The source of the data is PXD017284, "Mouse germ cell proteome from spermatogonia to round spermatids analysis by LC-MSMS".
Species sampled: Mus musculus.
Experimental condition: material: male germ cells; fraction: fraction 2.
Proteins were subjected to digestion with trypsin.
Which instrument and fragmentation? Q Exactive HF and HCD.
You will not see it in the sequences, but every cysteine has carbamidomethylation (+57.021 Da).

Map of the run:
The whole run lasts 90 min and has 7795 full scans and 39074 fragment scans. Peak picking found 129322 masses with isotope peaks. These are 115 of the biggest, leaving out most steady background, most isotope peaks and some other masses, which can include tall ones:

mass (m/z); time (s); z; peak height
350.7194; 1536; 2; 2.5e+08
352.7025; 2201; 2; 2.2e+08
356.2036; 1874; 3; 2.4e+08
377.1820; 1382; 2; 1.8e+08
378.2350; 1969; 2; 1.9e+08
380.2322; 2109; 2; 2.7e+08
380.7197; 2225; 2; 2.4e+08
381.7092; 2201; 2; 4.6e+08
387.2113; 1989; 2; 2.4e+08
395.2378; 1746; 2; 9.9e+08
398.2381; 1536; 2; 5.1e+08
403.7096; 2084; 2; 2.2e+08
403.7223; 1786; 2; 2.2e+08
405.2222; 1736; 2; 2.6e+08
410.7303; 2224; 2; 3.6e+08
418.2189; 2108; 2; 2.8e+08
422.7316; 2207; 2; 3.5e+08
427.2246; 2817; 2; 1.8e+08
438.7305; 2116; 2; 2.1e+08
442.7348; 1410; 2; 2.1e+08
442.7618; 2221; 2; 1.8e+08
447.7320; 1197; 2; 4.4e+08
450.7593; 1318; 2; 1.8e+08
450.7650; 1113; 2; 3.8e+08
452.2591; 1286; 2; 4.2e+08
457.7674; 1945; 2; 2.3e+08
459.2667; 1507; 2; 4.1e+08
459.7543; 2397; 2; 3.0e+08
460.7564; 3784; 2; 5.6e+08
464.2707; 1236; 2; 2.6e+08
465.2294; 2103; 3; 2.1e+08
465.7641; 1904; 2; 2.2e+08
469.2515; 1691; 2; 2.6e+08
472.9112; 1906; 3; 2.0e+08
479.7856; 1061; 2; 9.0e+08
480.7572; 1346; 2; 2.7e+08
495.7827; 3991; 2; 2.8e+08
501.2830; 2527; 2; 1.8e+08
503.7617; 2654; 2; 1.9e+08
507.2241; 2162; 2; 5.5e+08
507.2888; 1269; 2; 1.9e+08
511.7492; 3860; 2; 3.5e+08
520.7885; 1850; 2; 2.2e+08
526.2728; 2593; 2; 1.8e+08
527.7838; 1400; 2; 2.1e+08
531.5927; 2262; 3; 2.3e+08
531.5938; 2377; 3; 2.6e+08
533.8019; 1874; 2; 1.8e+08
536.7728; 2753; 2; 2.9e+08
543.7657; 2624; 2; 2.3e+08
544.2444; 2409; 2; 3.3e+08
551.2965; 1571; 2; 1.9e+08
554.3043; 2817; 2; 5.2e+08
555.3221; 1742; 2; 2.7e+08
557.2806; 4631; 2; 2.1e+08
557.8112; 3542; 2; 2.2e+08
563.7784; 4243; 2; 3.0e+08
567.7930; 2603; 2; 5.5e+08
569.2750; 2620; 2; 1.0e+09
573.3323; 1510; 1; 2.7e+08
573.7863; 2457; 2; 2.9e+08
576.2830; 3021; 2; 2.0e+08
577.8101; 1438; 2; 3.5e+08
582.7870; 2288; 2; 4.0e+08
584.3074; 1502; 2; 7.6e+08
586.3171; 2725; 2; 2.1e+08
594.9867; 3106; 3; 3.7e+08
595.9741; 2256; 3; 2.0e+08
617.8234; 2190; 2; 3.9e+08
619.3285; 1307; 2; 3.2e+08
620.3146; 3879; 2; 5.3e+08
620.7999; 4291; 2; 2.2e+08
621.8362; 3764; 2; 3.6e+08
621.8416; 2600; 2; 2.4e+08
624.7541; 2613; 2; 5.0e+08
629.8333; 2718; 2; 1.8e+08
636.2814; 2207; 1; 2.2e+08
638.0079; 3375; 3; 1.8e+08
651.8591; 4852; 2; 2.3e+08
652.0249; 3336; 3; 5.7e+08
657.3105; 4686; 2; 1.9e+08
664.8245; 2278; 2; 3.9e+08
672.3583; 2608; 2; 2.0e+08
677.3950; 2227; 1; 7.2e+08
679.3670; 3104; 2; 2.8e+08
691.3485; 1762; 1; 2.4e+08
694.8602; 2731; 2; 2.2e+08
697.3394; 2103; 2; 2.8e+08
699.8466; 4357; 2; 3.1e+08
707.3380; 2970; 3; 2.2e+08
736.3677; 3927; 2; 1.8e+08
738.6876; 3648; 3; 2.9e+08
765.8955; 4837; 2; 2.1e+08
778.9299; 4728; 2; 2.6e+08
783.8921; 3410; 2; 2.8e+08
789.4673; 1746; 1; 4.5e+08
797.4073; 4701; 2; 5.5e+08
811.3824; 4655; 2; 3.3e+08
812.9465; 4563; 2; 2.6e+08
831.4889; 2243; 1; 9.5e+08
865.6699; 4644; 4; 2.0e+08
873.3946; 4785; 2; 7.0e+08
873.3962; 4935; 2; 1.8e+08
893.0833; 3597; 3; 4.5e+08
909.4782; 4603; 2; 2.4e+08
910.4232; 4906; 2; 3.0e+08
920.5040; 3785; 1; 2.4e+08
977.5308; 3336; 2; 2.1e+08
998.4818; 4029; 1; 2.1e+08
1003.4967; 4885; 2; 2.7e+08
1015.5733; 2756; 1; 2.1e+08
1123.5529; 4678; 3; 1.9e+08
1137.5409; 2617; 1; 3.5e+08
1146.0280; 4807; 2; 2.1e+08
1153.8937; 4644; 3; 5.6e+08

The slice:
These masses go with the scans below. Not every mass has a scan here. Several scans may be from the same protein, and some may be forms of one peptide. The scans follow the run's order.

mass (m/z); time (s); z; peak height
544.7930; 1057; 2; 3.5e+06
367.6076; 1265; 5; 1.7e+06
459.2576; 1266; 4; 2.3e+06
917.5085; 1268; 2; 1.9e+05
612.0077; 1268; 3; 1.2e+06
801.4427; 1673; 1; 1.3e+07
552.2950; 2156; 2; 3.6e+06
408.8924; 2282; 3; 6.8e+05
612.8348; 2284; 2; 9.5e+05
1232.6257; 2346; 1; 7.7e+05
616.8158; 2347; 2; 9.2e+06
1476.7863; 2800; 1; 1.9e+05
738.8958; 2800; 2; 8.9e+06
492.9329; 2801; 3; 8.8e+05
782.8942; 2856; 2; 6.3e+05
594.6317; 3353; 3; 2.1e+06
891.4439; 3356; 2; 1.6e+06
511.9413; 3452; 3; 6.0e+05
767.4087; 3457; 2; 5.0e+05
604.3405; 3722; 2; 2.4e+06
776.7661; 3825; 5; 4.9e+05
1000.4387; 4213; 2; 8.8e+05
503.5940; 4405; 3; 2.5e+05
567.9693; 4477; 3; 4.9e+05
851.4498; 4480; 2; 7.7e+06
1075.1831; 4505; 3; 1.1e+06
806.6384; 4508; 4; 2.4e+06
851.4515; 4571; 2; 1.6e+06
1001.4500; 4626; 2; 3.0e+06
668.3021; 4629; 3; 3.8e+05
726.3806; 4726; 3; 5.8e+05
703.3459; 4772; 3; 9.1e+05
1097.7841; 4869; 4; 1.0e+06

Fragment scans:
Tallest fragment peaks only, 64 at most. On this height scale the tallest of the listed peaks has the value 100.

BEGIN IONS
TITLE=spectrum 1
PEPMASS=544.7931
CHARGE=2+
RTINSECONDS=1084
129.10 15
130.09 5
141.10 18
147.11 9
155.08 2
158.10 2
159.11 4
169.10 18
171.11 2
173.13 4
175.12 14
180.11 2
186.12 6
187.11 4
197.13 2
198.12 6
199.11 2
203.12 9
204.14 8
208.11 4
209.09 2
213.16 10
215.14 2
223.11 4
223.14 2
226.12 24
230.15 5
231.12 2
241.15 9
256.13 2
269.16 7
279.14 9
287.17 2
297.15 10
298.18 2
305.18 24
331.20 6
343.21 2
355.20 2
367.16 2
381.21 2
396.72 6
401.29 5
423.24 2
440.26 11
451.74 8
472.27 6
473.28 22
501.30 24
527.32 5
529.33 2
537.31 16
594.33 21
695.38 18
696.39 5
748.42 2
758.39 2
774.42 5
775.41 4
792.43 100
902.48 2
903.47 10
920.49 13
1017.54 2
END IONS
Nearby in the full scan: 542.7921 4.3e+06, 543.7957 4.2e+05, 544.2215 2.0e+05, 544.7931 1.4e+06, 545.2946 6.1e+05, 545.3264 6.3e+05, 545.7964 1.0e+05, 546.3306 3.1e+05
Suggested sequence: APQPTGPPPAR
Estimated probability: 0.99
Peak labels:
792.43 → y8
226.12 → internal-PQ
594.33 → y6
695.38 → y7
141.10 → a2
169.10 → b2
537.31 → y5
175.12 → y1
920.49 → y9
440.26 → y4
903.47 → y9-NH3
297.15 → b3
279.14 → b3-H2O
451.74 → y9-H2O++
269.16 → y5++
396.72 → y8++
198.12 → internal-PQ-CO
774.42 → y8-H2O
775.41 → y8-NH3
343.21 → y3
171.11 → internal-PT-CO
199.11 → internal-PT
155.08 → internal-GP
902.48 → y9-H2O
1017.54 → y10
256.13 → internal-PTG
423.24 → y4-NH3

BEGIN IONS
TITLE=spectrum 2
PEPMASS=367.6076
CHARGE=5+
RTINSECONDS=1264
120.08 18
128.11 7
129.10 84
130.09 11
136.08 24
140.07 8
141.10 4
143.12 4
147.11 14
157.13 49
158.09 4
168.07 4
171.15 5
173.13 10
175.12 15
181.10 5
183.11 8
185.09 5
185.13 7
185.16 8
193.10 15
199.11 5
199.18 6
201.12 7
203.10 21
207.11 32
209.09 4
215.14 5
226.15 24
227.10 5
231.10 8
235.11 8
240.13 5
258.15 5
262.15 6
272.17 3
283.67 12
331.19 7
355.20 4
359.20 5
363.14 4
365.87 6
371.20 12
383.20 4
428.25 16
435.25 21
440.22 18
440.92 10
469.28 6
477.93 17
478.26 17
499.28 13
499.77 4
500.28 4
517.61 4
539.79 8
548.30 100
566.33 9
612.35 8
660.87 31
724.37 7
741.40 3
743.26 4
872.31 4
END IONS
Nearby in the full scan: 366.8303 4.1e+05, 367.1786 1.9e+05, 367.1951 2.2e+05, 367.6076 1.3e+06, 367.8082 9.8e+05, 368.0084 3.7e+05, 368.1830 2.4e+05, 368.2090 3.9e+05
Suggested sequence: AIVTEPKPEKPERPSR
Estimated probability: 0.99
Peak labels:
548.30 → y9++
157.13 → a2
660.87 → y11++
435.25 → y7++
175.12 → y1
371.20 → y6++
440.92 → y11+++
612.35 → y10++
539.79 → y9-NH3++
185.13 → b2
724.37 → y6-NH3
262.15 → y2
365.87 → y9+++
359.20 → y3
517.61 → y13+++
499.77 → y8++
355.20 → internal-EPK
158.09 → y1-NH3
383.20 → internal-PER
741.40 → y6

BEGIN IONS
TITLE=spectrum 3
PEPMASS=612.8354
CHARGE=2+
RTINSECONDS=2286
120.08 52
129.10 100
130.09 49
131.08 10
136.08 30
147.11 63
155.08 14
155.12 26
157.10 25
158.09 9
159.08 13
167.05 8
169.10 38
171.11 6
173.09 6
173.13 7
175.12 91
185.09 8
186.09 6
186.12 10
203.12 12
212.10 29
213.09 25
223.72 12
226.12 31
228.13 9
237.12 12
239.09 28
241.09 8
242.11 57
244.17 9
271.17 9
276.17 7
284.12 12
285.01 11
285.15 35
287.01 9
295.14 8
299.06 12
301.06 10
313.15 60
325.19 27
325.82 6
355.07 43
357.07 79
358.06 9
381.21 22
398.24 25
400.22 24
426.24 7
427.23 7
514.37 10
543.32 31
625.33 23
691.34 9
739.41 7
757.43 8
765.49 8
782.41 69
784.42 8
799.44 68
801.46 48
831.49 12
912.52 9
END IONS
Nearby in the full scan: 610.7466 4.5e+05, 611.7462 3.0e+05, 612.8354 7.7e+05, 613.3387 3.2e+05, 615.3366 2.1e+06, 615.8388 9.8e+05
Suggested sequence: SGPALPEELRR
Estimated probability: 0.90
Peak labels:
175.12 → y1
782.41 → y6-NH3
799.44 → y6
313.15 → b4
242.11 → b3
285.15 → a4
226.12 → internal-GPA
398.24 → a5
400.22 → y6++
625.33 → internal-PEELR
912.52 → y7
158.09 → y1-NH3
295.14 → b4-H2O
426.24 → b5

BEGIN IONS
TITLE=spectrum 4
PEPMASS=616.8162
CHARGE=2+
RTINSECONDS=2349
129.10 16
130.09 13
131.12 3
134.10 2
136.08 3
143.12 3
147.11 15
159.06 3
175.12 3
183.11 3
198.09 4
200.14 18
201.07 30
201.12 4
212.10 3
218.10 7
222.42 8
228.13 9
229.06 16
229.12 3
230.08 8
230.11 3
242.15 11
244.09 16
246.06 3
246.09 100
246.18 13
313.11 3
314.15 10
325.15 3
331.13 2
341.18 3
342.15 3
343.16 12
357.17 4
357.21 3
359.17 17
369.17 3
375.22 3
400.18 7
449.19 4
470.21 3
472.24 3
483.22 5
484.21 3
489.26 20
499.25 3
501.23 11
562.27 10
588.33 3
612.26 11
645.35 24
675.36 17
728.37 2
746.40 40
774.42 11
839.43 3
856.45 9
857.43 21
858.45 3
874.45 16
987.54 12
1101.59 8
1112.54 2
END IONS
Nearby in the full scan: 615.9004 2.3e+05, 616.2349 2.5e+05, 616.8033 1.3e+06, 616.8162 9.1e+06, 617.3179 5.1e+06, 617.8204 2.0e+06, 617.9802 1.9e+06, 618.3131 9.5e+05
Suggested sequence: MNLQTGVNEVK
Estimated probability: 0.99
Peak labels:
246.09 → b2
746.40 → y7
645.35 → y6
857.43 → y8-NH3
489.26 → y4
200.14 → internal-NL-CO
359.17 → b3
229.06 → b2-NH3
874.45 → y8
244.09 → internal-NE
129.10 → y1-H2O
147.11 → y1
246.18 → y2
130.09 → y1-NH3
987.54 → y9
343.16 → internal-VNE
242.15 → internal-LQ
856.45 → y8-H2O
228.13 → internal-NL
1101.59 → y10
400.18 → internal-GVNE
218.10 → a2
201.12 → internal-EV-CO
342.15 → b3-NH3
230.11 → internal-QT
375.22 → y3
588.33 → y5
357.21 → y3-H2O
229.12 → internal-EV
212.10 → internal-QT-H2O
472.24 → y4-NH3
325.15 → internal-VNE-H2O
470.21 → b4-NH3

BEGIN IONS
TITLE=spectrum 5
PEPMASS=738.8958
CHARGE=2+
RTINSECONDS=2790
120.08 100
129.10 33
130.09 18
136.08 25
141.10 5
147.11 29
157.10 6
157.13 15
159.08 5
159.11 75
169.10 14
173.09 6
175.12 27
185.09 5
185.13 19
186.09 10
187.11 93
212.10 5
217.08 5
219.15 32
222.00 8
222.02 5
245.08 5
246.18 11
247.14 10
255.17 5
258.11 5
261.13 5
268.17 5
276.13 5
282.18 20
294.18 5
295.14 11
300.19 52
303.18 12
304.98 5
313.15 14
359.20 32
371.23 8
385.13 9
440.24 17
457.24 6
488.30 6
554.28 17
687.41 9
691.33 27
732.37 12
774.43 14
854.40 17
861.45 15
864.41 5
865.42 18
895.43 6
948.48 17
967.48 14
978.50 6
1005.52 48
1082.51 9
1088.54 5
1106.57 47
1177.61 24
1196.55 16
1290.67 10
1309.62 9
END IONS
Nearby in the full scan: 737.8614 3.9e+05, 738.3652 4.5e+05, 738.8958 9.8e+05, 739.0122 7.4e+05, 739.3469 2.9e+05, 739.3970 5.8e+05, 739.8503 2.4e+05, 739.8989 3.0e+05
Suggested sequence: SVLATGSSSAQELVK
Estimated probability: 0.99
Peak labels:
187.11 → b2
159.11 → a2
300.19 → b3
1005.52 → y10
1106.57 → y11
129.10 → y1-H2O
147.11 → y1
1177.61 → y12
282.18 → b3-H2O
185.13 → internal-LA
130.09 → y1-NH3
948.48 → y9
157.13 → internal-LA-CO
861.45 → y8
169.10 → b2-H2O
774.43 → y7
246.18 → y2
1290.67 → y13
687.41 → y6
371.23 → b4
488.30 → y4
173.09 → internal-AT
258.11 → internal-QE
159.08 → internal-TG
1088.54 → y11-H2O
Probably co-isolated: VFQGTDEQLNDLYHNHQR (3+), giving y1 175.12, b2 247.14, y2 303.18, y3 440.24, y4 554.28, y6 854.40, y8 1082.51, y9 1196.55

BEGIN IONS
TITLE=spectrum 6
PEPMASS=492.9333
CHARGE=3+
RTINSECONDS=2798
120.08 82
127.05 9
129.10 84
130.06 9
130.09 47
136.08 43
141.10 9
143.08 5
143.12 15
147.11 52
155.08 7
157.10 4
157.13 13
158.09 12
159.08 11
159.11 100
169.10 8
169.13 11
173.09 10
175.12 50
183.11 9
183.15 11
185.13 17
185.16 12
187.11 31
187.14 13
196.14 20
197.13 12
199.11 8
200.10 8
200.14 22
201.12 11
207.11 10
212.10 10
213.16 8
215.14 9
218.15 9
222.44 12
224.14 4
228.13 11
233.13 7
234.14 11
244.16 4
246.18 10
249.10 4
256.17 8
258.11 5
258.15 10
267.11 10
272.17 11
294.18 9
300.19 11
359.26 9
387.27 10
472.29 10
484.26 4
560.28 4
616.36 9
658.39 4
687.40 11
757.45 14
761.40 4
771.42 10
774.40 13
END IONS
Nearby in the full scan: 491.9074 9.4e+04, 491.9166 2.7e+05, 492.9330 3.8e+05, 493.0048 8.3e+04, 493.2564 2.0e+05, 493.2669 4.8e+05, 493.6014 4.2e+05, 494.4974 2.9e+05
Same neutral mass as scan 5, at another charge and at about the same time. Shared peaks include scan 5's b2, b3, y1, y2 and y6.
Suggested sequence: SVLATGSSSAQELVK
Estimated probability: 0.99
Peak labels:
159.11 → a2
129.10 → y1-H2O
147.11 → y1
130.09 → y1-NH3
187.11 → b2
687.40 → y6
300.19 → b3
246.18 → y2
616.36 → y5
359.26 → y3
169.10 → b2-H2O

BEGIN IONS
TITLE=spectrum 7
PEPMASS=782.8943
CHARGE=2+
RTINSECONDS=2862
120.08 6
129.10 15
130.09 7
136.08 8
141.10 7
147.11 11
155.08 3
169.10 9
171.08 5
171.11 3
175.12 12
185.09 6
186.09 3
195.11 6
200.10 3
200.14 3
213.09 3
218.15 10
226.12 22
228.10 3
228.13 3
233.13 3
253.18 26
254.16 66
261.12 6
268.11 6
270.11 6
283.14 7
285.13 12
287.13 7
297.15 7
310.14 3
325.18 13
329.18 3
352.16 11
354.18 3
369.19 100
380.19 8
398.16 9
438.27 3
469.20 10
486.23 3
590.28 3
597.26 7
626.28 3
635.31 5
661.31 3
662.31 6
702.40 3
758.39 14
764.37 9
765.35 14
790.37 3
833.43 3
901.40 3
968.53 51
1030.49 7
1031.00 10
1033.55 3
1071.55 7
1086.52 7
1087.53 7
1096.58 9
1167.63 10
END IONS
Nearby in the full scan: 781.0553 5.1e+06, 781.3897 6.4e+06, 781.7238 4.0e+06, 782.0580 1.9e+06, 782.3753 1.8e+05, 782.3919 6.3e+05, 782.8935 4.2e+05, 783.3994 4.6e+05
Suggested sequence: DPGQAQPLPACALAR
Estimated probability: 0.99
Peak labels:
968.53 → y9
758.39 → y7
175.12 → y1
1167.63 → y11
469.20 → b5
398.16 → b4
1096.58 → y10
283.14 → internal-PGQ
297.15 → internal-AQP
597.26 → b6
270.11 → b3
185.09 → a2
213.09 → b2
790.37 → b8-NH3
354.18 → internal-PGQA

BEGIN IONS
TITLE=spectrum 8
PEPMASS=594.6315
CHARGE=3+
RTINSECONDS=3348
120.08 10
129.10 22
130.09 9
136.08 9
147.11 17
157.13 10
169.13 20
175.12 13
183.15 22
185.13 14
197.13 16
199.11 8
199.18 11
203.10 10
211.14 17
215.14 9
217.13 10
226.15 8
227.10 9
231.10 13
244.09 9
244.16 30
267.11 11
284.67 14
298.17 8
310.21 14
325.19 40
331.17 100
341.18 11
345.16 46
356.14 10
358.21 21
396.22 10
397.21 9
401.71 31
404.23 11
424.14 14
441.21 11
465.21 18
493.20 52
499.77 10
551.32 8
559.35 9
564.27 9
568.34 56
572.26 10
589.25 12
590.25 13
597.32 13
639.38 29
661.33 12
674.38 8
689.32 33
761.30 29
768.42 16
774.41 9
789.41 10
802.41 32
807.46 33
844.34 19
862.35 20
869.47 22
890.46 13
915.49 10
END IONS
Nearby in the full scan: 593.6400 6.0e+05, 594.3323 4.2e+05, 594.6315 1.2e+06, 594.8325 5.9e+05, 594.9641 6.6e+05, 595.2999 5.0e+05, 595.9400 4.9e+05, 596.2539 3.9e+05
Suggested sequence: RSTEDGDTLPLSLSYK
Estimated probability: 0.90
Peak labels:
807.46 → y7
761.30 → b7
129.10 → y1-H2O
862.35 → b8
844.34 → b8-H2O
147.11 → y1
597.32 → y5
589.25 → b5
404.23 → y7++
130.09 → y1-NH3
397.21 → y3
136.08 → immonium Y
199.11 → y3++

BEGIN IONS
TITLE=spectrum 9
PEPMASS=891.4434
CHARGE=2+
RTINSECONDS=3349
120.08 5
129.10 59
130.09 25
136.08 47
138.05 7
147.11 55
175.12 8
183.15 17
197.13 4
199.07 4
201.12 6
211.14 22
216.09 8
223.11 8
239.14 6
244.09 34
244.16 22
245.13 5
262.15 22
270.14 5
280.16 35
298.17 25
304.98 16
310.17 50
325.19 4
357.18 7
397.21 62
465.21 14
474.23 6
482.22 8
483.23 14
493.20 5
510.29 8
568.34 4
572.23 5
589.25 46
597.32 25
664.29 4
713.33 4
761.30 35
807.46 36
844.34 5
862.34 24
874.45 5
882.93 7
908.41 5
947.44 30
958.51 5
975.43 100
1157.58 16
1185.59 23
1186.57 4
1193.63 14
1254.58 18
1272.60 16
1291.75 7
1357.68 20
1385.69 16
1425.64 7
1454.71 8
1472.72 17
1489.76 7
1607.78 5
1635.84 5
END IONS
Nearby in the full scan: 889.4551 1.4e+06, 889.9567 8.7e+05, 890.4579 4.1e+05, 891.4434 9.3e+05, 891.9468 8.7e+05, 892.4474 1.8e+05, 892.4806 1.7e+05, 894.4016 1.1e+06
Same neutral mass as scan 8, in a different charge state and at about the same time. The peaks in common include scan 8's b5, b7, b8, y1, y3, y5 and y7.
Suggested sequence: RSTEDGDTLPLSLSYK
Estimated probability: 0.99
Peak labels:
975.43 → b9
397.21 → y3
129.10 → y1-H2O
147.11 → y1
310.17 → y2
136.08 → immonium Y
589.25 → b5
807.46 → y7
280.16 → internal-PLS-H2O
761.30 → b7
947.44 → a9
298.17 → internal-PLS
597.32 → y5
130.09 → y1-NH3
862.34 → b8
1185.59 → b11
211.14 → internal-LP
1357.68 → a13
1254.58 → b12-H2O
183.15 → internal-LP-CO
1472.72 → b14
1385.69 → b13
1272.60 → b12
1157.58 → a11
1193.63 → y11
510.29 → y4
1454.71 → b14-H2O
882.93 → precursor-NH3++
474.23 → b4
201.12 → internal-LS
1607.78 → y15-H2O
844.34 → b8-H2O
572.23 → b5-NH3

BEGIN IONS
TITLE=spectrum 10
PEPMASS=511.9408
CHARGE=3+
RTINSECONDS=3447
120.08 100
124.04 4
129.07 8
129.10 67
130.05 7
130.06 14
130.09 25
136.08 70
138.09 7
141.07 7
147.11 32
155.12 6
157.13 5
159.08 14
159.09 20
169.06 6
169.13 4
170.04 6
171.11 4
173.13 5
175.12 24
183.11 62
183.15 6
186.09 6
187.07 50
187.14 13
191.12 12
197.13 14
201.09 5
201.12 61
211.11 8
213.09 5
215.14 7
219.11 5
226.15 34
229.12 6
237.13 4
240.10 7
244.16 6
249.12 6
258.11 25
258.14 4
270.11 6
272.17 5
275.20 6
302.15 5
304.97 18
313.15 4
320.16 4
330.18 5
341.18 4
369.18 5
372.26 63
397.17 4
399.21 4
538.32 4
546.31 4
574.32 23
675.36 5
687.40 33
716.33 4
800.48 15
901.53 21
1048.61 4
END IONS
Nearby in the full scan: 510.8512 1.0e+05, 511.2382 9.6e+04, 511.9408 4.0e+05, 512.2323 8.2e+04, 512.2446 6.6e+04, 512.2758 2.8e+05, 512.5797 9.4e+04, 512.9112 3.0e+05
Suggested sequence: EVGEAFTILSDPKK
Estimated probability: 0.99
Peak labels:
120.08 → immonium F
129.10 → y1-H2O
372.26 → y3
201.12 → a2
687.40 → y6
147.11 → y1
258.11 → internal-GEA
130.09 → y1-NH3
574.32 → y5
901.53 → y8
800.48 → y7
211.11 → b2-H2O
240.10 → internal-GEA-H2O
229.12 → b2
275.20 → y2
302.15 → internal-AFT-H2O
341.18 → internal-DPK
716.33 → b7-H2O
258.14 → a3
1048.61 → y9
397.17 → b4-H2O
320.16 → internal-AFT

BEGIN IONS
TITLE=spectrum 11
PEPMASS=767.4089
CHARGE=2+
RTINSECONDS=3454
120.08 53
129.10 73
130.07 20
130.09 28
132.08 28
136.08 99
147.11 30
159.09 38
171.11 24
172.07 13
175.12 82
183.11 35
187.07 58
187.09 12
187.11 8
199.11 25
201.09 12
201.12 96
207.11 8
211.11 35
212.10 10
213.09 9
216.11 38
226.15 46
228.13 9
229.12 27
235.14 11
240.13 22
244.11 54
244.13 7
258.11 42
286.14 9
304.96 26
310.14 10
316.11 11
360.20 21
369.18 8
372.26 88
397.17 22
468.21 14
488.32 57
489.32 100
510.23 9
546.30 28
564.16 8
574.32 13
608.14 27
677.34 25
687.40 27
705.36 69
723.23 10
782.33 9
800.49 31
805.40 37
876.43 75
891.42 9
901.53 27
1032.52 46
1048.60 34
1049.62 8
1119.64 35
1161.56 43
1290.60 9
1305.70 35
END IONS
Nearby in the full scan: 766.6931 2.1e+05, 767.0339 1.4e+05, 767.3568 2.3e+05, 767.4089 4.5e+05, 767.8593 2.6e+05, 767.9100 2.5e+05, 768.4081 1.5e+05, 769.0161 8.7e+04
The same neutral mass as scan 10, in a different charge state and at about the same time. The peaks in common include scan 10's b2, y1, y3, y5, y6, y7, y8 and y9.
Suggested sequence: EVGEAFTILSDPKK
Estimated probability: 0.99
Peak labels:
201.12 → a2
372.26 → y3
129.10 → y1-H2O
120.08 → immonium F
258.11 → internal-GEA
211.11 → b2-H2O
1305.70 → y12
1119.64 → y10
1048.60 → y9
800.49 → y7
147.11 → y1
130.09 → y1-NH3
901.53 → y8
229.12 → b2
687.40 → y6
397.17 → b4-H2O
468.21 → b5-H2O
574.32 → y5
286.14 → b3
Probably co-isolated: GWEEGVAQMSVGQR (2+), giving y1 175.12, y3 360.20, y5 546.30, y6 677.34, y7 805.40, y8 876.43, y10 1032.52, y11 1161.56, y12 1290.60

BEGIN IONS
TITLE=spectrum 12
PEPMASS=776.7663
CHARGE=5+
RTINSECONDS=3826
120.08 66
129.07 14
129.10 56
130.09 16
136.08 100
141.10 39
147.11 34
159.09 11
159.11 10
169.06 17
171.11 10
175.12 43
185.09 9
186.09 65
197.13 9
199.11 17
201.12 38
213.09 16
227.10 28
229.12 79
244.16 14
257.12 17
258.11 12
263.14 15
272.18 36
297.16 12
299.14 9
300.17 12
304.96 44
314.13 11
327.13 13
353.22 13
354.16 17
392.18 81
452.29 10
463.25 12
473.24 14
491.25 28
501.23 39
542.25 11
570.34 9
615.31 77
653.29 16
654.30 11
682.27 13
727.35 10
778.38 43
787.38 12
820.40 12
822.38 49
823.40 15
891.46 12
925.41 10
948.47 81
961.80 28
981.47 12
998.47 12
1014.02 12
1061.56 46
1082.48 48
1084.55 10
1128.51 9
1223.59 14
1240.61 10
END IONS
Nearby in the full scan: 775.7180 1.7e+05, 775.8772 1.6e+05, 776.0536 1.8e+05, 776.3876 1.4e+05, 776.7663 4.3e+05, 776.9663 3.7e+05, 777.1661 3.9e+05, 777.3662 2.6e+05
Suggested sequence: GQASPDSGPAQPESIEGLYHTIPEGHLEGHGCPLANR picked at isotope +1
Estimated probability: 0.90
Peak labels:
136.08 → immonium Y
186.09 → b2
822.38 → y15++
175.12 → y1
491.25 → y9++
961.80 → y26+++
169.06 → b2-NH3
257.12 → b3
1223.59 → y11
327.13 → b4-NH3
682.27 → b8-H2O
297.16 → internal-PAQ
981.47 → y9
787.38 → y7
314.13 → internal-PES
570.34 → y5

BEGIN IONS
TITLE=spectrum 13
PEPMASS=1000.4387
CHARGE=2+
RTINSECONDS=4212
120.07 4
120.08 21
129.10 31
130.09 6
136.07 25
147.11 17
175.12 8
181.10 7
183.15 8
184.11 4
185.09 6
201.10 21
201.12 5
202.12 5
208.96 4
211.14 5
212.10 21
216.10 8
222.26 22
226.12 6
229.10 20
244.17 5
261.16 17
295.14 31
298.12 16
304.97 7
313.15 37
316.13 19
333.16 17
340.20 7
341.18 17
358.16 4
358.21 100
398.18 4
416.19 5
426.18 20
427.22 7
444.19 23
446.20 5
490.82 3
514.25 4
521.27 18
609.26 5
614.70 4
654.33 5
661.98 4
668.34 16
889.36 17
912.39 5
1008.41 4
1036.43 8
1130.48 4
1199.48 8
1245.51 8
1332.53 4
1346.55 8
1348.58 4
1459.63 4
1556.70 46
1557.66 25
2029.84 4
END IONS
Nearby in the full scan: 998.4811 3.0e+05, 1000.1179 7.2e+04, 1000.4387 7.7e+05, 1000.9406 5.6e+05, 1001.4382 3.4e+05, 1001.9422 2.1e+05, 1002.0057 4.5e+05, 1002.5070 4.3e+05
Suggested sequence: MPSQPLTDSMEDFYPNK
Estimated probability: 0.99
Peak labels:
358.21 → y3
1556.70 → y13
313.15 → internal-PSQ
295.14 → internal-PSQ-H2O
129.10 → y1-H2O
136.07 → immonium Y
444.19 → b4
120.08 → immonium F
201.10 → a2
212.10 → internal-PN
426.18 → b4-H2O
229.10 → b2
316.13 → b3
521.27 → y4
147.11 → y1
261.16 → y2
341.18 → y3-NH3
298.12 → b3-H2O
668.34 → y5
183.15 → internal-PL-CO
216.10 → internal-SQ
1245.51 → y10
1346.55 → y11
340.20 → y3-H2O
130.09 → y1-NH3
226.12 → internal-QP
185.09 → internal-PS
654.33 → b6
416.19 → a4
211.14 → internal-PL
912.39 → y7
1459.63 → y12
1130.48 → y9
1332.53 → b12
184.11 → internal-PN-CO
514.25 → internal-PLTDS

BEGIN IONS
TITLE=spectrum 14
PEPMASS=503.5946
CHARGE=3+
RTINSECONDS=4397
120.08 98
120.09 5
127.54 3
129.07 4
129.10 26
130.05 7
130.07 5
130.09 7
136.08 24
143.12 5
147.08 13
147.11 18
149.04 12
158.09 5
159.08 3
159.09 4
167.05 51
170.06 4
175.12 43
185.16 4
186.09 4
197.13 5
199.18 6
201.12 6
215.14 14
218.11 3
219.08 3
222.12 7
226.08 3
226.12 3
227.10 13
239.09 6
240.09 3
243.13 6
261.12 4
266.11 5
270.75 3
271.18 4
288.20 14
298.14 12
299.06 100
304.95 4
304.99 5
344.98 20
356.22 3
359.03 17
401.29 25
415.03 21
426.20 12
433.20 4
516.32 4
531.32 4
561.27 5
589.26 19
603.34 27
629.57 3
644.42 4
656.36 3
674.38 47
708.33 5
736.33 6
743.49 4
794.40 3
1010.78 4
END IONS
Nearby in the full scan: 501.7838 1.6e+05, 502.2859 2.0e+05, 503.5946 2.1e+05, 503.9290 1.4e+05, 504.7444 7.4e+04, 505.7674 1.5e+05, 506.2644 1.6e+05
Suggested sequence: YPEAQFVASDILR
Estimated probability: 0.99
Peak labels:
120.08 → immonium F
674.38 → y6
175.12 → y1
603.34 → y5
401.29 → y3
136.08 → immonium Y
589.26 → b5
288.20 → y2
298.14 → internal-PEA
426.20 → internal-PEAQ
736.33 → b6
158.09 → y1-NH3
708.33 → a6
516.32 → y4
271.18 → y2-NH3
261.12 → b2
656.36 → y6-H2O

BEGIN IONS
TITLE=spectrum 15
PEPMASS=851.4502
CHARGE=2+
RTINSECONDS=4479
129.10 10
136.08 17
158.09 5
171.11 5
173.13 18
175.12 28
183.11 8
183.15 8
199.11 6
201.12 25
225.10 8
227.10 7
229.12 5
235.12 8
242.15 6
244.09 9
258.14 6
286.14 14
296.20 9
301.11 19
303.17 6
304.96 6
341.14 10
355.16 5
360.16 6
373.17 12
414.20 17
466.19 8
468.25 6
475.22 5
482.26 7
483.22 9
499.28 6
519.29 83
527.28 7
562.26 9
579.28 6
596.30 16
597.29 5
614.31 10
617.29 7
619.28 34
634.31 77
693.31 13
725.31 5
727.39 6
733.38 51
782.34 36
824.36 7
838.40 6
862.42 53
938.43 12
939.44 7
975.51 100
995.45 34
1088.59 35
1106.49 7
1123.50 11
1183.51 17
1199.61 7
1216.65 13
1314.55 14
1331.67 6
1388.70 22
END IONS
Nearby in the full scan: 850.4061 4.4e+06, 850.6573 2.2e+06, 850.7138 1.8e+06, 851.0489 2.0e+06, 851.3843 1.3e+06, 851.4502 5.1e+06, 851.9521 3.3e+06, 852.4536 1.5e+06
Suggested sequence: LSLGDQILEVN[Deamidated]GSSLR
Estimated probability: 0.99
Peak labels:
975.51 → y9
519.29 → y5
634.31 → y6
862.42 → y8
733.38 → y7
1088.59 → y10
175.12 → y1
201.12 → b2
1388.70 → y13
301.11 → internal-GDQ
173.13 → a2
414.20 → internal-LGDQ
596.30 → b6-H2O
286.14 → internal-LGD
1216.65 → y11
373.17 → internal-SLGD
614.31 → b6
244.09 → internal-DQ
296.20 → b3-H2O
183.11 → b2-H2O
617.29 → y6-NH3
1199.61 → y11-NH3
1331.67 → y12
242.15 → internal-QI
258.14 → internal-SLG
727.39 → b7
468.25 → b5-H2O
158.09 → y1-NH3
171.11 → internal-LG
229.12 → internal-EV

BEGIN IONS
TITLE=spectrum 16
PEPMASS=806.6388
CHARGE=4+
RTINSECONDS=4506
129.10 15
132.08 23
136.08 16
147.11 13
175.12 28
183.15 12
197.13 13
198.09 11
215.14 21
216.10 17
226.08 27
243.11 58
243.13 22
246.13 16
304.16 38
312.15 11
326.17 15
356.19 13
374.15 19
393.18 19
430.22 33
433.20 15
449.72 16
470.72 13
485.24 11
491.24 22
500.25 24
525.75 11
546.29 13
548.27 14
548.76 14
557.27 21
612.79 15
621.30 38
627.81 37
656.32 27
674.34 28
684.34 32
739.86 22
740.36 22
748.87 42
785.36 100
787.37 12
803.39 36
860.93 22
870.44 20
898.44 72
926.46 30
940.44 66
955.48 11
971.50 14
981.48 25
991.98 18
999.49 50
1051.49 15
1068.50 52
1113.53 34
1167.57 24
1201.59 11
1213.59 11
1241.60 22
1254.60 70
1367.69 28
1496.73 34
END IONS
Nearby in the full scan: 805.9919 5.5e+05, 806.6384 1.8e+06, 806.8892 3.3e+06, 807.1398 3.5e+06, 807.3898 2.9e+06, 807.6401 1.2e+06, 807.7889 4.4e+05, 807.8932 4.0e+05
Suggested sequence: CLRPEELTNQMNQIEISVQHEQLEER
Estimated probability: 0.99
Peak labels:
785.36 → b6
898.44 → b7
1254.60 → y10
940.44 → y7
243.11 → internal-NQ
1068.50 → y8
999.49 → b8
748.87 → y12++
304.16 → y2
621.30 → b10++
627.81 → y10++
803.39 → y6
1496.73 → y12
1113.53 → b9
430.22 → b3
684.34 → y11++
926.46 → y15++
1367.69 → y11
674.34 → y5
175.12 → y1
656.32 → b5
981.48 → b8-H2O
500.25 → b8++
1167.57 → y9
860.93 → y14-NH3++
1241.60 → b10
740.36 → y12-NH3++
243.13 → internal-EL
739.86 → y12-H2O++
491.24 → b8-H2O++
215.14 → internal-LT
557.27 → b9++
870.44 → a7
374.15 → internal-NQM
393.18 → b6++
991.98 → y16++
216.10 → internal-TN
246.13 → a2
449.72 → b7++
433.20 → y3
612.79 → b10-NH3++
1051.49 → y8-NH3
548.76 → b9-NH3++
548.27 → b9-H2O++
971.50 → a8
356.19 → internal-NQI
197.13 → internal-LT-H2O
546.29 → y4
470.72 → y7++
525.75 → y8-H2O++
1213.59 → a10
198.09 → internal-TN-H2O

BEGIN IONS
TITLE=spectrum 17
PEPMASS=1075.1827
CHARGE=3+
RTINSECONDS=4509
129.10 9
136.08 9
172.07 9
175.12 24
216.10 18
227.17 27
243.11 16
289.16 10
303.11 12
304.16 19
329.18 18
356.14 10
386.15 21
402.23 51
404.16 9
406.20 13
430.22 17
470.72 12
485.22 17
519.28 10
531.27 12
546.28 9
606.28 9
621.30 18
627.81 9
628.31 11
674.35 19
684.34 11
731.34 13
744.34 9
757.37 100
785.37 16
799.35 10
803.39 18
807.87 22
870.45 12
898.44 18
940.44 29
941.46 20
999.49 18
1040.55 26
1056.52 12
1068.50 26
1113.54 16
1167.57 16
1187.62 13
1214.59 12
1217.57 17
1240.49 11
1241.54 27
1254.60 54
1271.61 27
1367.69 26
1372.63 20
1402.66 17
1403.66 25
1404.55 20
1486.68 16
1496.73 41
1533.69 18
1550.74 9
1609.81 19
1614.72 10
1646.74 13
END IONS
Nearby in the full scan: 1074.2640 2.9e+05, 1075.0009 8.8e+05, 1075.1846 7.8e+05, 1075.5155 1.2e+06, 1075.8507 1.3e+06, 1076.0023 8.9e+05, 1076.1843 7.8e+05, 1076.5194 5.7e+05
The same neutral mass as scan 16, in a different charge state and at about the same time. The peaks in common include that scan's y7++, y8, y9, y10, y10++, y11, y11++ and y12.
Suggested sequence: CLRPEELTNQMNQIEISVQHEQLEER
Estimated probability: 0.99
Peak labels:
757.37 → a6
1254.60 → y10
402.23 → a3
1496.73 → y12
940.44 → y7
1068.50 → y8
1367.69 → y11
175.12 → y1
807.87 → b13++
1372.63 → b11
304.16 → y2
1609.81 → y13
674.35 → y5
329.18 → internal-LTN
216.10 → internal-TN
803.39 → y6
999.49 → b8
898.44 → b7
621.30 → b10++
430.22 → b3
243.11 → internal-NQ
1486.68 → b12
1167.57 → y9
1113.54 → b9
785.37 → b6
470.72 → y7++
628.31 → y10++ iso1
684.34 → y11++
799.35 → b13-NH3++
356.14 → internal-PEE
1614.72 → b13
627.81 → y10++
546.28 → y4

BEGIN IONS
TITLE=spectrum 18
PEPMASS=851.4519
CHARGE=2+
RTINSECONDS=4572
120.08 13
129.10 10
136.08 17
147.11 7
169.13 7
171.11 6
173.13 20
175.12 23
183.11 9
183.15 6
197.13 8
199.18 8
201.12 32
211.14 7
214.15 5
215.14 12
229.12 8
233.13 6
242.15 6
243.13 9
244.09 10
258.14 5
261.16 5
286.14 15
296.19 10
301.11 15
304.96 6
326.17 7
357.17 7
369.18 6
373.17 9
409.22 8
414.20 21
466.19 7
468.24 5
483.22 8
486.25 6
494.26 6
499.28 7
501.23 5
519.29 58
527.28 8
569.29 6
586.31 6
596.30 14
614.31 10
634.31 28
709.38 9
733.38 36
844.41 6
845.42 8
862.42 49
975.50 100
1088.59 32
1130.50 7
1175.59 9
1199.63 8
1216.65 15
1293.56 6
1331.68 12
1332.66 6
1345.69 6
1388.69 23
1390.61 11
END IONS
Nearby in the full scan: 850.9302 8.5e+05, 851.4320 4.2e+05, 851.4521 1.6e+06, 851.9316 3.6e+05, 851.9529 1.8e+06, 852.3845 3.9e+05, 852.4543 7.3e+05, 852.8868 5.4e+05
Same precursor as scan 15, but 2 min later. Recurring here: scan 15's y6, y7, y8, y9, y10, y11, y12 and y13.
Suggested sequence: LSLGDQILEVN[Deamidated]GSSLR
Estimated probability: 0.99
Peak labels:
975.50 → y9
519.29 → y5
862.42 → y8
733.38 → y7
1088.59 → y10
201.12 → b2
634.31 → y6
175.12 → y1
1388.69 → y13
414.20 → internal-LGDQ
173.13 → a2
286.14 → internal-LGD
301.11 → internal-GDQ
1216.65 → y11
596.30 → b6-H2O
1331.68 → y12
215.14 → internal-LE-CO
244.09 → internal-DQ
614.31 → b6
296.19 → b3-H2O
709.38 → b7-H2O
183.11 → b2-H2O
243.13 → internal-LE
373.17 → internal-SLGD
229.12 → internal-EV
1199.63 → y11-NH3
357.17 → internal-DQI
171.11 → internal-LG
242.15 → internal-QI
844.41 → y8-H2O
486.25 → b5
214.15 → internal-QI-CO
468.24 → b5-H2O
258.14 → internal-SLG

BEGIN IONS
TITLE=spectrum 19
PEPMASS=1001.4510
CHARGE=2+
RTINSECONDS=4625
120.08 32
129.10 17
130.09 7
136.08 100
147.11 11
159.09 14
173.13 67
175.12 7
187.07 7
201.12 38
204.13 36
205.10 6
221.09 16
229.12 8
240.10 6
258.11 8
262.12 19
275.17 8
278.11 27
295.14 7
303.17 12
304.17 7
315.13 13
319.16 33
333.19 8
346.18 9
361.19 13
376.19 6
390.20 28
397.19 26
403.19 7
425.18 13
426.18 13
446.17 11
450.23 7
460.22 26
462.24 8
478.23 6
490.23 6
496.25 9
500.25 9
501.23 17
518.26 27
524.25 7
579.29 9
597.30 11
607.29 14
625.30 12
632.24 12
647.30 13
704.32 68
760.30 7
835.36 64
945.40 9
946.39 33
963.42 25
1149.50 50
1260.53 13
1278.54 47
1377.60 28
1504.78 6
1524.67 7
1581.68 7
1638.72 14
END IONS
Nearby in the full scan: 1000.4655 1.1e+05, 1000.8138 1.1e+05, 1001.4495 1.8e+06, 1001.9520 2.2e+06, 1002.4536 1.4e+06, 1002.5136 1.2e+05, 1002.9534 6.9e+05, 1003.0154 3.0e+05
Suggested sequence: SLYGGFVEWQMGEQADGK
Estimated probability: 0.99
Peak labels:
136.08 → immonium Y
704.32 → y7
173.13 → a2
835.36 → y8
1149.50 → y10
1278.54 → y11
201.12 → b2
204.13 → y2
946.39 → y9-NH3
319.16 → y3
120.08 → immonium F
390.20 → y4
1377.60 → y12
278.11 → internal-YGG
518.26 → y5
460.22 → b5-H2O
963.42 → y9
262.12 → internal-GGF
129.10 → y1-H2O
221.09 → internal-YG
159.09 → immonium W
607.29 → b6-H2O
1638.72 → y15
361.19 → internal-GGFV
315.13 → internal-GEQ
647.30 → y6
1260.53 → y11-H2O
425.18 → internal-YGGF
625.30 → b6
446.17 → internal-QMGE
597.30 → a6
147.11 → y1
500.25 → y5-H2O
945.40 → y9-H2O
346.18 → b3-H2O
229.12 → internal-VE
258.11 → internal-EQ
130.09 → y1-NH3
304.17 → internal-GFV
1524.67 → y13
187.07 → internal-GE
403.19 → b4-H2O
450.23 → a5
240.10 → internal-EQ-H2O
478.23 → b5
205.10 → internal-GF
376.19 → internal-FVE

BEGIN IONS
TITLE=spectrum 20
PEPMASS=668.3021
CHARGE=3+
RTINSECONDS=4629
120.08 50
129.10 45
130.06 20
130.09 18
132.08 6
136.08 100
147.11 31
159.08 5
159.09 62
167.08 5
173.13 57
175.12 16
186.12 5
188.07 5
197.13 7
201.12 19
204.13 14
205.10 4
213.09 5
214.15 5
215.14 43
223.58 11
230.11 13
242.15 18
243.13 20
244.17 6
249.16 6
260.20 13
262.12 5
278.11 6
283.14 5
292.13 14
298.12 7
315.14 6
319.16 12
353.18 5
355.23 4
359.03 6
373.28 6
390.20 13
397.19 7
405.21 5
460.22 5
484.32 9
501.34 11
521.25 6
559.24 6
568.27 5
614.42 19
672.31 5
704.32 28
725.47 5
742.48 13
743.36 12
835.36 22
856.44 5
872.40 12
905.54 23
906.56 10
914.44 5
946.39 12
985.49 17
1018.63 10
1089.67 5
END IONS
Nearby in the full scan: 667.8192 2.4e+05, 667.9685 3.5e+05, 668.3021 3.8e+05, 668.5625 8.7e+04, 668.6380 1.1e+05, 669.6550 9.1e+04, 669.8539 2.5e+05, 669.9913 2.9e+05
Suggested sequence: SLYGGFVEWQMGEQADGK picked at isotope +1
Estimated probability: 0.90
Peak labels:
136.08 → immonium Y
159.09 → immonium W
173.13 → a2
120.08 → immonium F
129.10 → y1-H2O
147.11 → y1
704.32 → y7
835.36 → y8
201.12 → b2
130.09 → y1-NH3
204.13 → y2
390.20 → y4
319.16 → y3
946.39 → y9-NH3
278.11 → internal-YGG
262.12 → internal-GGF
186.12 → y2-H2O
205.10 → internal-GF

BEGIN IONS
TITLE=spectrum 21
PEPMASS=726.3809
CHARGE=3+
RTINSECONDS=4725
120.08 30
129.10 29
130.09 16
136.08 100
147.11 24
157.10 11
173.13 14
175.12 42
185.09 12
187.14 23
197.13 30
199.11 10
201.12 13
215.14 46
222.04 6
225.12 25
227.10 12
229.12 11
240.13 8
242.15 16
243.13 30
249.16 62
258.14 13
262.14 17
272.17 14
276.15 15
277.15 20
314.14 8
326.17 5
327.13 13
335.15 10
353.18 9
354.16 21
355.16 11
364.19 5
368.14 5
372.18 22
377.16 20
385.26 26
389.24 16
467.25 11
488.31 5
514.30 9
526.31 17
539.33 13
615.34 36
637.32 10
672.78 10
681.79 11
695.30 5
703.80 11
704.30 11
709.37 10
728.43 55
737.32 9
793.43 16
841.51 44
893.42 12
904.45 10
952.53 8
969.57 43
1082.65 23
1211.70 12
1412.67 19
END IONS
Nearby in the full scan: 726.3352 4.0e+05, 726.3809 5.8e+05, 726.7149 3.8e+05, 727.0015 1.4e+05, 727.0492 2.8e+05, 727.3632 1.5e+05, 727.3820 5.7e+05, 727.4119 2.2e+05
Suggested sequence: LYSLDPEQKEMLIEVIEK
Estimated probability: 0.90
Peak labels:
136.08 → immonium Y
249.16 → a2
129.10 → y1-H2O
147.11 → y1
277.15 → b2
389.24 → y3
130.09 → y1-NH3
793.43 → y13++
276.15 → y2
258.14 → y2-H2O
355.16 → internal-PEQ
326.17 → internal-LDP
364.19 → b3
488.31 → y4

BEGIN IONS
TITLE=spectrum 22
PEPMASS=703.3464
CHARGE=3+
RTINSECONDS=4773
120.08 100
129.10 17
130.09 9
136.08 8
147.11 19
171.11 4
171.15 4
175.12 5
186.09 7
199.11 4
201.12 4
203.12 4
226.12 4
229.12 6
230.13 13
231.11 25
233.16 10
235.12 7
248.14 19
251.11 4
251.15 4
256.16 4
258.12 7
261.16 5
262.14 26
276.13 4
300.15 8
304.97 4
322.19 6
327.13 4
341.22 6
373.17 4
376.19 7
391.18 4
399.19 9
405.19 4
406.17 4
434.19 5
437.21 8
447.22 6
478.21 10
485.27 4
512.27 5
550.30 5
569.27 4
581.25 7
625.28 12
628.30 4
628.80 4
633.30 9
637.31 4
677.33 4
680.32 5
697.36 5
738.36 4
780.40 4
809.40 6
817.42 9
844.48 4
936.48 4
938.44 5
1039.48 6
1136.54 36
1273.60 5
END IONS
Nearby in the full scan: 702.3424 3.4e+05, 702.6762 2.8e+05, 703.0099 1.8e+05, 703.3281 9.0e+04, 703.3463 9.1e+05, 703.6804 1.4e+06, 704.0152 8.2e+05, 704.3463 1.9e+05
Suggested sequence: QFFLDAIHPTEAIFSEDK
Estimated probability: 0.99
Peak labels:
120.08 → immonium F
1136.54 → y10
262.14 → y2
147.11 → y1
248.14 → a2
129.10 → y1-H2O
625.28 → y5
233.16 → internal-FL-CO
478.21 → y4
399.19 → internal-PTEA
130.09 → y1-NH3
817.42 → b7-H2O
633.30 → b5-H2O
300.15 → internal-LDA
437.21 → internal-DAIH
258.12 → b2-H2O
235.12 → internal-HP
376.19 → internal-FLD
1039.48 → y9
447.22 → internal-FLDA
809.40 → y7
322.19 → internal-AIH
229.12 → internal-LD
261.16 → internal-FL
1273.60 → y11
938.44 → y8
512.27 → internal-PTEAI
738.36 → y6
637.31 → y11++
406.17 → b3-NH3
276.13 → b2
199.11 → internal-PT
677.33 → b12-NH3++
391.18 → y3
201.12 → internal-LD-CO
251.15 → internal-IH
628.80 → y11-NH3++
405.19 → b3-H2O
628.30 → y11-H2O++
373.17 → y3-H2O
171.11 → internal-PT-CO

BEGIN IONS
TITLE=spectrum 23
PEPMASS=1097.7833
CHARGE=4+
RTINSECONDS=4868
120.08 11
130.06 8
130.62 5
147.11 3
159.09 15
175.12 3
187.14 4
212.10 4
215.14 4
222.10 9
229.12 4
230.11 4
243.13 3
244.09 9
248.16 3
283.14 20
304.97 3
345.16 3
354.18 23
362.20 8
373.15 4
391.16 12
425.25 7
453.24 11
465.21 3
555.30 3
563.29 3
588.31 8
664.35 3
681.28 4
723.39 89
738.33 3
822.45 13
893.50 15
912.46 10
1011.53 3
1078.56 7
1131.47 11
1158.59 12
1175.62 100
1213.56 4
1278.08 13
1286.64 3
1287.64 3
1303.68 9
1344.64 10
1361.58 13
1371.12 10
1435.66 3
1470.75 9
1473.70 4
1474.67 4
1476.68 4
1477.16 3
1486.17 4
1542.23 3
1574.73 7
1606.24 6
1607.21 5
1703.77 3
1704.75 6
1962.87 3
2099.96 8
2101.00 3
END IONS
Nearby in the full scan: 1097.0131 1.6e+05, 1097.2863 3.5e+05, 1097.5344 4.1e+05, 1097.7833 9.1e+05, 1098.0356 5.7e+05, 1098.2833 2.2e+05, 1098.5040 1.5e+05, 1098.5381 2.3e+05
Suggested sequence: ETREEEELDTEILEVFHPTQEWQTLQPGQAVPAGSHVR picked at isotope +2
Estimated probability: 0.90
Peak labels:
1175.62 → y12
723.39 → y7
354.18 → internal-PGQA
283.14 → internal-QPG
159.09 → immonium W
893.50 → y9
822.45 → y8
1361.58 → b11
1278.08 → b21++
1158.59 → y12-NH3
1131.47 → b9
120.08 → immonium F
453.24 → internal-PGQAV
1371.12 → b22++
1303.68 → y13
2099.96 → b17
588.31 → y12++
362.20 → y7++
1078.56 → y11
1606.24 → b26++
1474.67 → b12
230.11 → internal-TQ
187.14 → internal-TL-CO
1476.68 → b24-H2O++
212.10 → internal-TQ-H2O
1213.56 → b20++
215.14 → internal-TL
681.28 → b11++
229.12 → internal-LD
1287.64 → y13-NH3 iso1
243.13 → internal-EL
1286.64 → y13-NH3
175.12 → y1
555.30 → y5
1477.16 → b24-NH3++
1542.23 → b25++

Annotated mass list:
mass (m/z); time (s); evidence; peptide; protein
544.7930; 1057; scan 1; APQPTGPPPAR; Eif4g1
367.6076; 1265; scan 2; AIVTEPKPEKPERPSR; Kif23
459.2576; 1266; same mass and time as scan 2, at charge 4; AIVTEPKPEKPERPSR; Kif23
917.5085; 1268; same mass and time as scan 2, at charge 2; AIVTEPKPEKPERPSR; Kif23
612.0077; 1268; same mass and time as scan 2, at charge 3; AIVTEPKPEKPERPSR; Kif23
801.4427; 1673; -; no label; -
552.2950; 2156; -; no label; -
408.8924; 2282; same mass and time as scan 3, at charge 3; SGPALPEELRR; Radil
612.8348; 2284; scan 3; SGPALPEELRR; Radil
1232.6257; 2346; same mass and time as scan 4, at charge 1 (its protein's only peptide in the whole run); MNLQTGVNEVK; Sil1 (rests on one peptide)
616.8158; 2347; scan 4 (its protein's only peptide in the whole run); MNLQTGVNEVK; Sil1 (rests on one peptide)
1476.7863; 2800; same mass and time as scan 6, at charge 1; SVLATGSSSAQELVK; Radil
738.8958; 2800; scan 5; SVLATGSSSAQELVK; Radil
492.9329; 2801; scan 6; SVLATGSSSAQELVK; Radil
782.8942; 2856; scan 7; DPGQAQPLPACALAR; Radil
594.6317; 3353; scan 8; RSTEDGDTLPLSLSYK; Mvd
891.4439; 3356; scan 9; RSTEDGDTLPLSLSYK; Mvd
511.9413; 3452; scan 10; EVGEAFTILSDPKK; Dnajc7
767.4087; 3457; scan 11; EVGEAFTILSDPKK; Dnajc7
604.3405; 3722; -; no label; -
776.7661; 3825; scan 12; GQASPDSGPAQPESIEGLYHTIPEGHLEGHGCPLANR picked at isotope +1; Radil
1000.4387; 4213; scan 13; MPSQPLTDSMEDFYPNK; Lrch2
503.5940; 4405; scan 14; YPEAQFVASDILR; Dnajc7
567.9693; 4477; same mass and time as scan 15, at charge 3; LSLGDQILEVN[Deamidated]GSSLR; Radil
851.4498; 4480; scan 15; LSLGDQILEVN[Deamidated]GSSLR; Radil
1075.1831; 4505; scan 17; CLRPEELTNQMNQIEISVQHEQLEER; Hat1
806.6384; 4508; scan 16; CLRPEELTNQMNQIEISVQHEQLEER; Hat1
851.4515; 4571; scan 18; LSLGDQILEVN[Deamidated]GSSLR; Radil
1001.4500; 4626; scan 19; SLYGGFVEWQMGEQADGK; Mvd
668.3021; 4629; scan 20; SLYGGFVEWQMGEQADGK picked at isotope +1; Mvd
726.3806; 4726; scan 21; LYSLDPEQKEMLIEVIEK; Ap3b1
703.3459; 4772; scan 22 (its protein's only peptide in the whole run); QFFLDAIHPTEAIFSEDK; Bbx (rests on one peptide)
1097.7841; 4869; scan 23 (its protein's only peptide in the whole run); ETREEEELDTEILEVFHPTQEWQTLQPGQAVPAGSHVR picked at isotope +2; Sil1 (rests on one peptide)

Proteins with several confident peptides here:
- Scans 3, 5, 6, 7, 12, 15 and 18: 5 peptides of Ras-associating and dilute domain-containing protein (Radil, Q69Z89). These scans cover residues 109-123, 386-400, 629-639, 840-876 and 1044-1059 of its 1099 residues.
- Scans 4 and 23: 2 peptides of Nucleotide exchange factor SIL1 (Sil1, Q9EPK6). These scans cover residues 55-103 of its 465 residues.
- Scans 8, 9, 19 and 20: 2 peptides of Diphosphomevalonate decarboxylase (Mvd, Q99JF5). These scans cover residues 95-110 and 163-180 of its 401 residues.
- Scans 10, 11 and 14: 2 peptides of DnaJ homolog subfamily C member 7 (Dnajc7, Q9QYI3). These scans cover residues 192-204 and 430-443 of its 494 residues.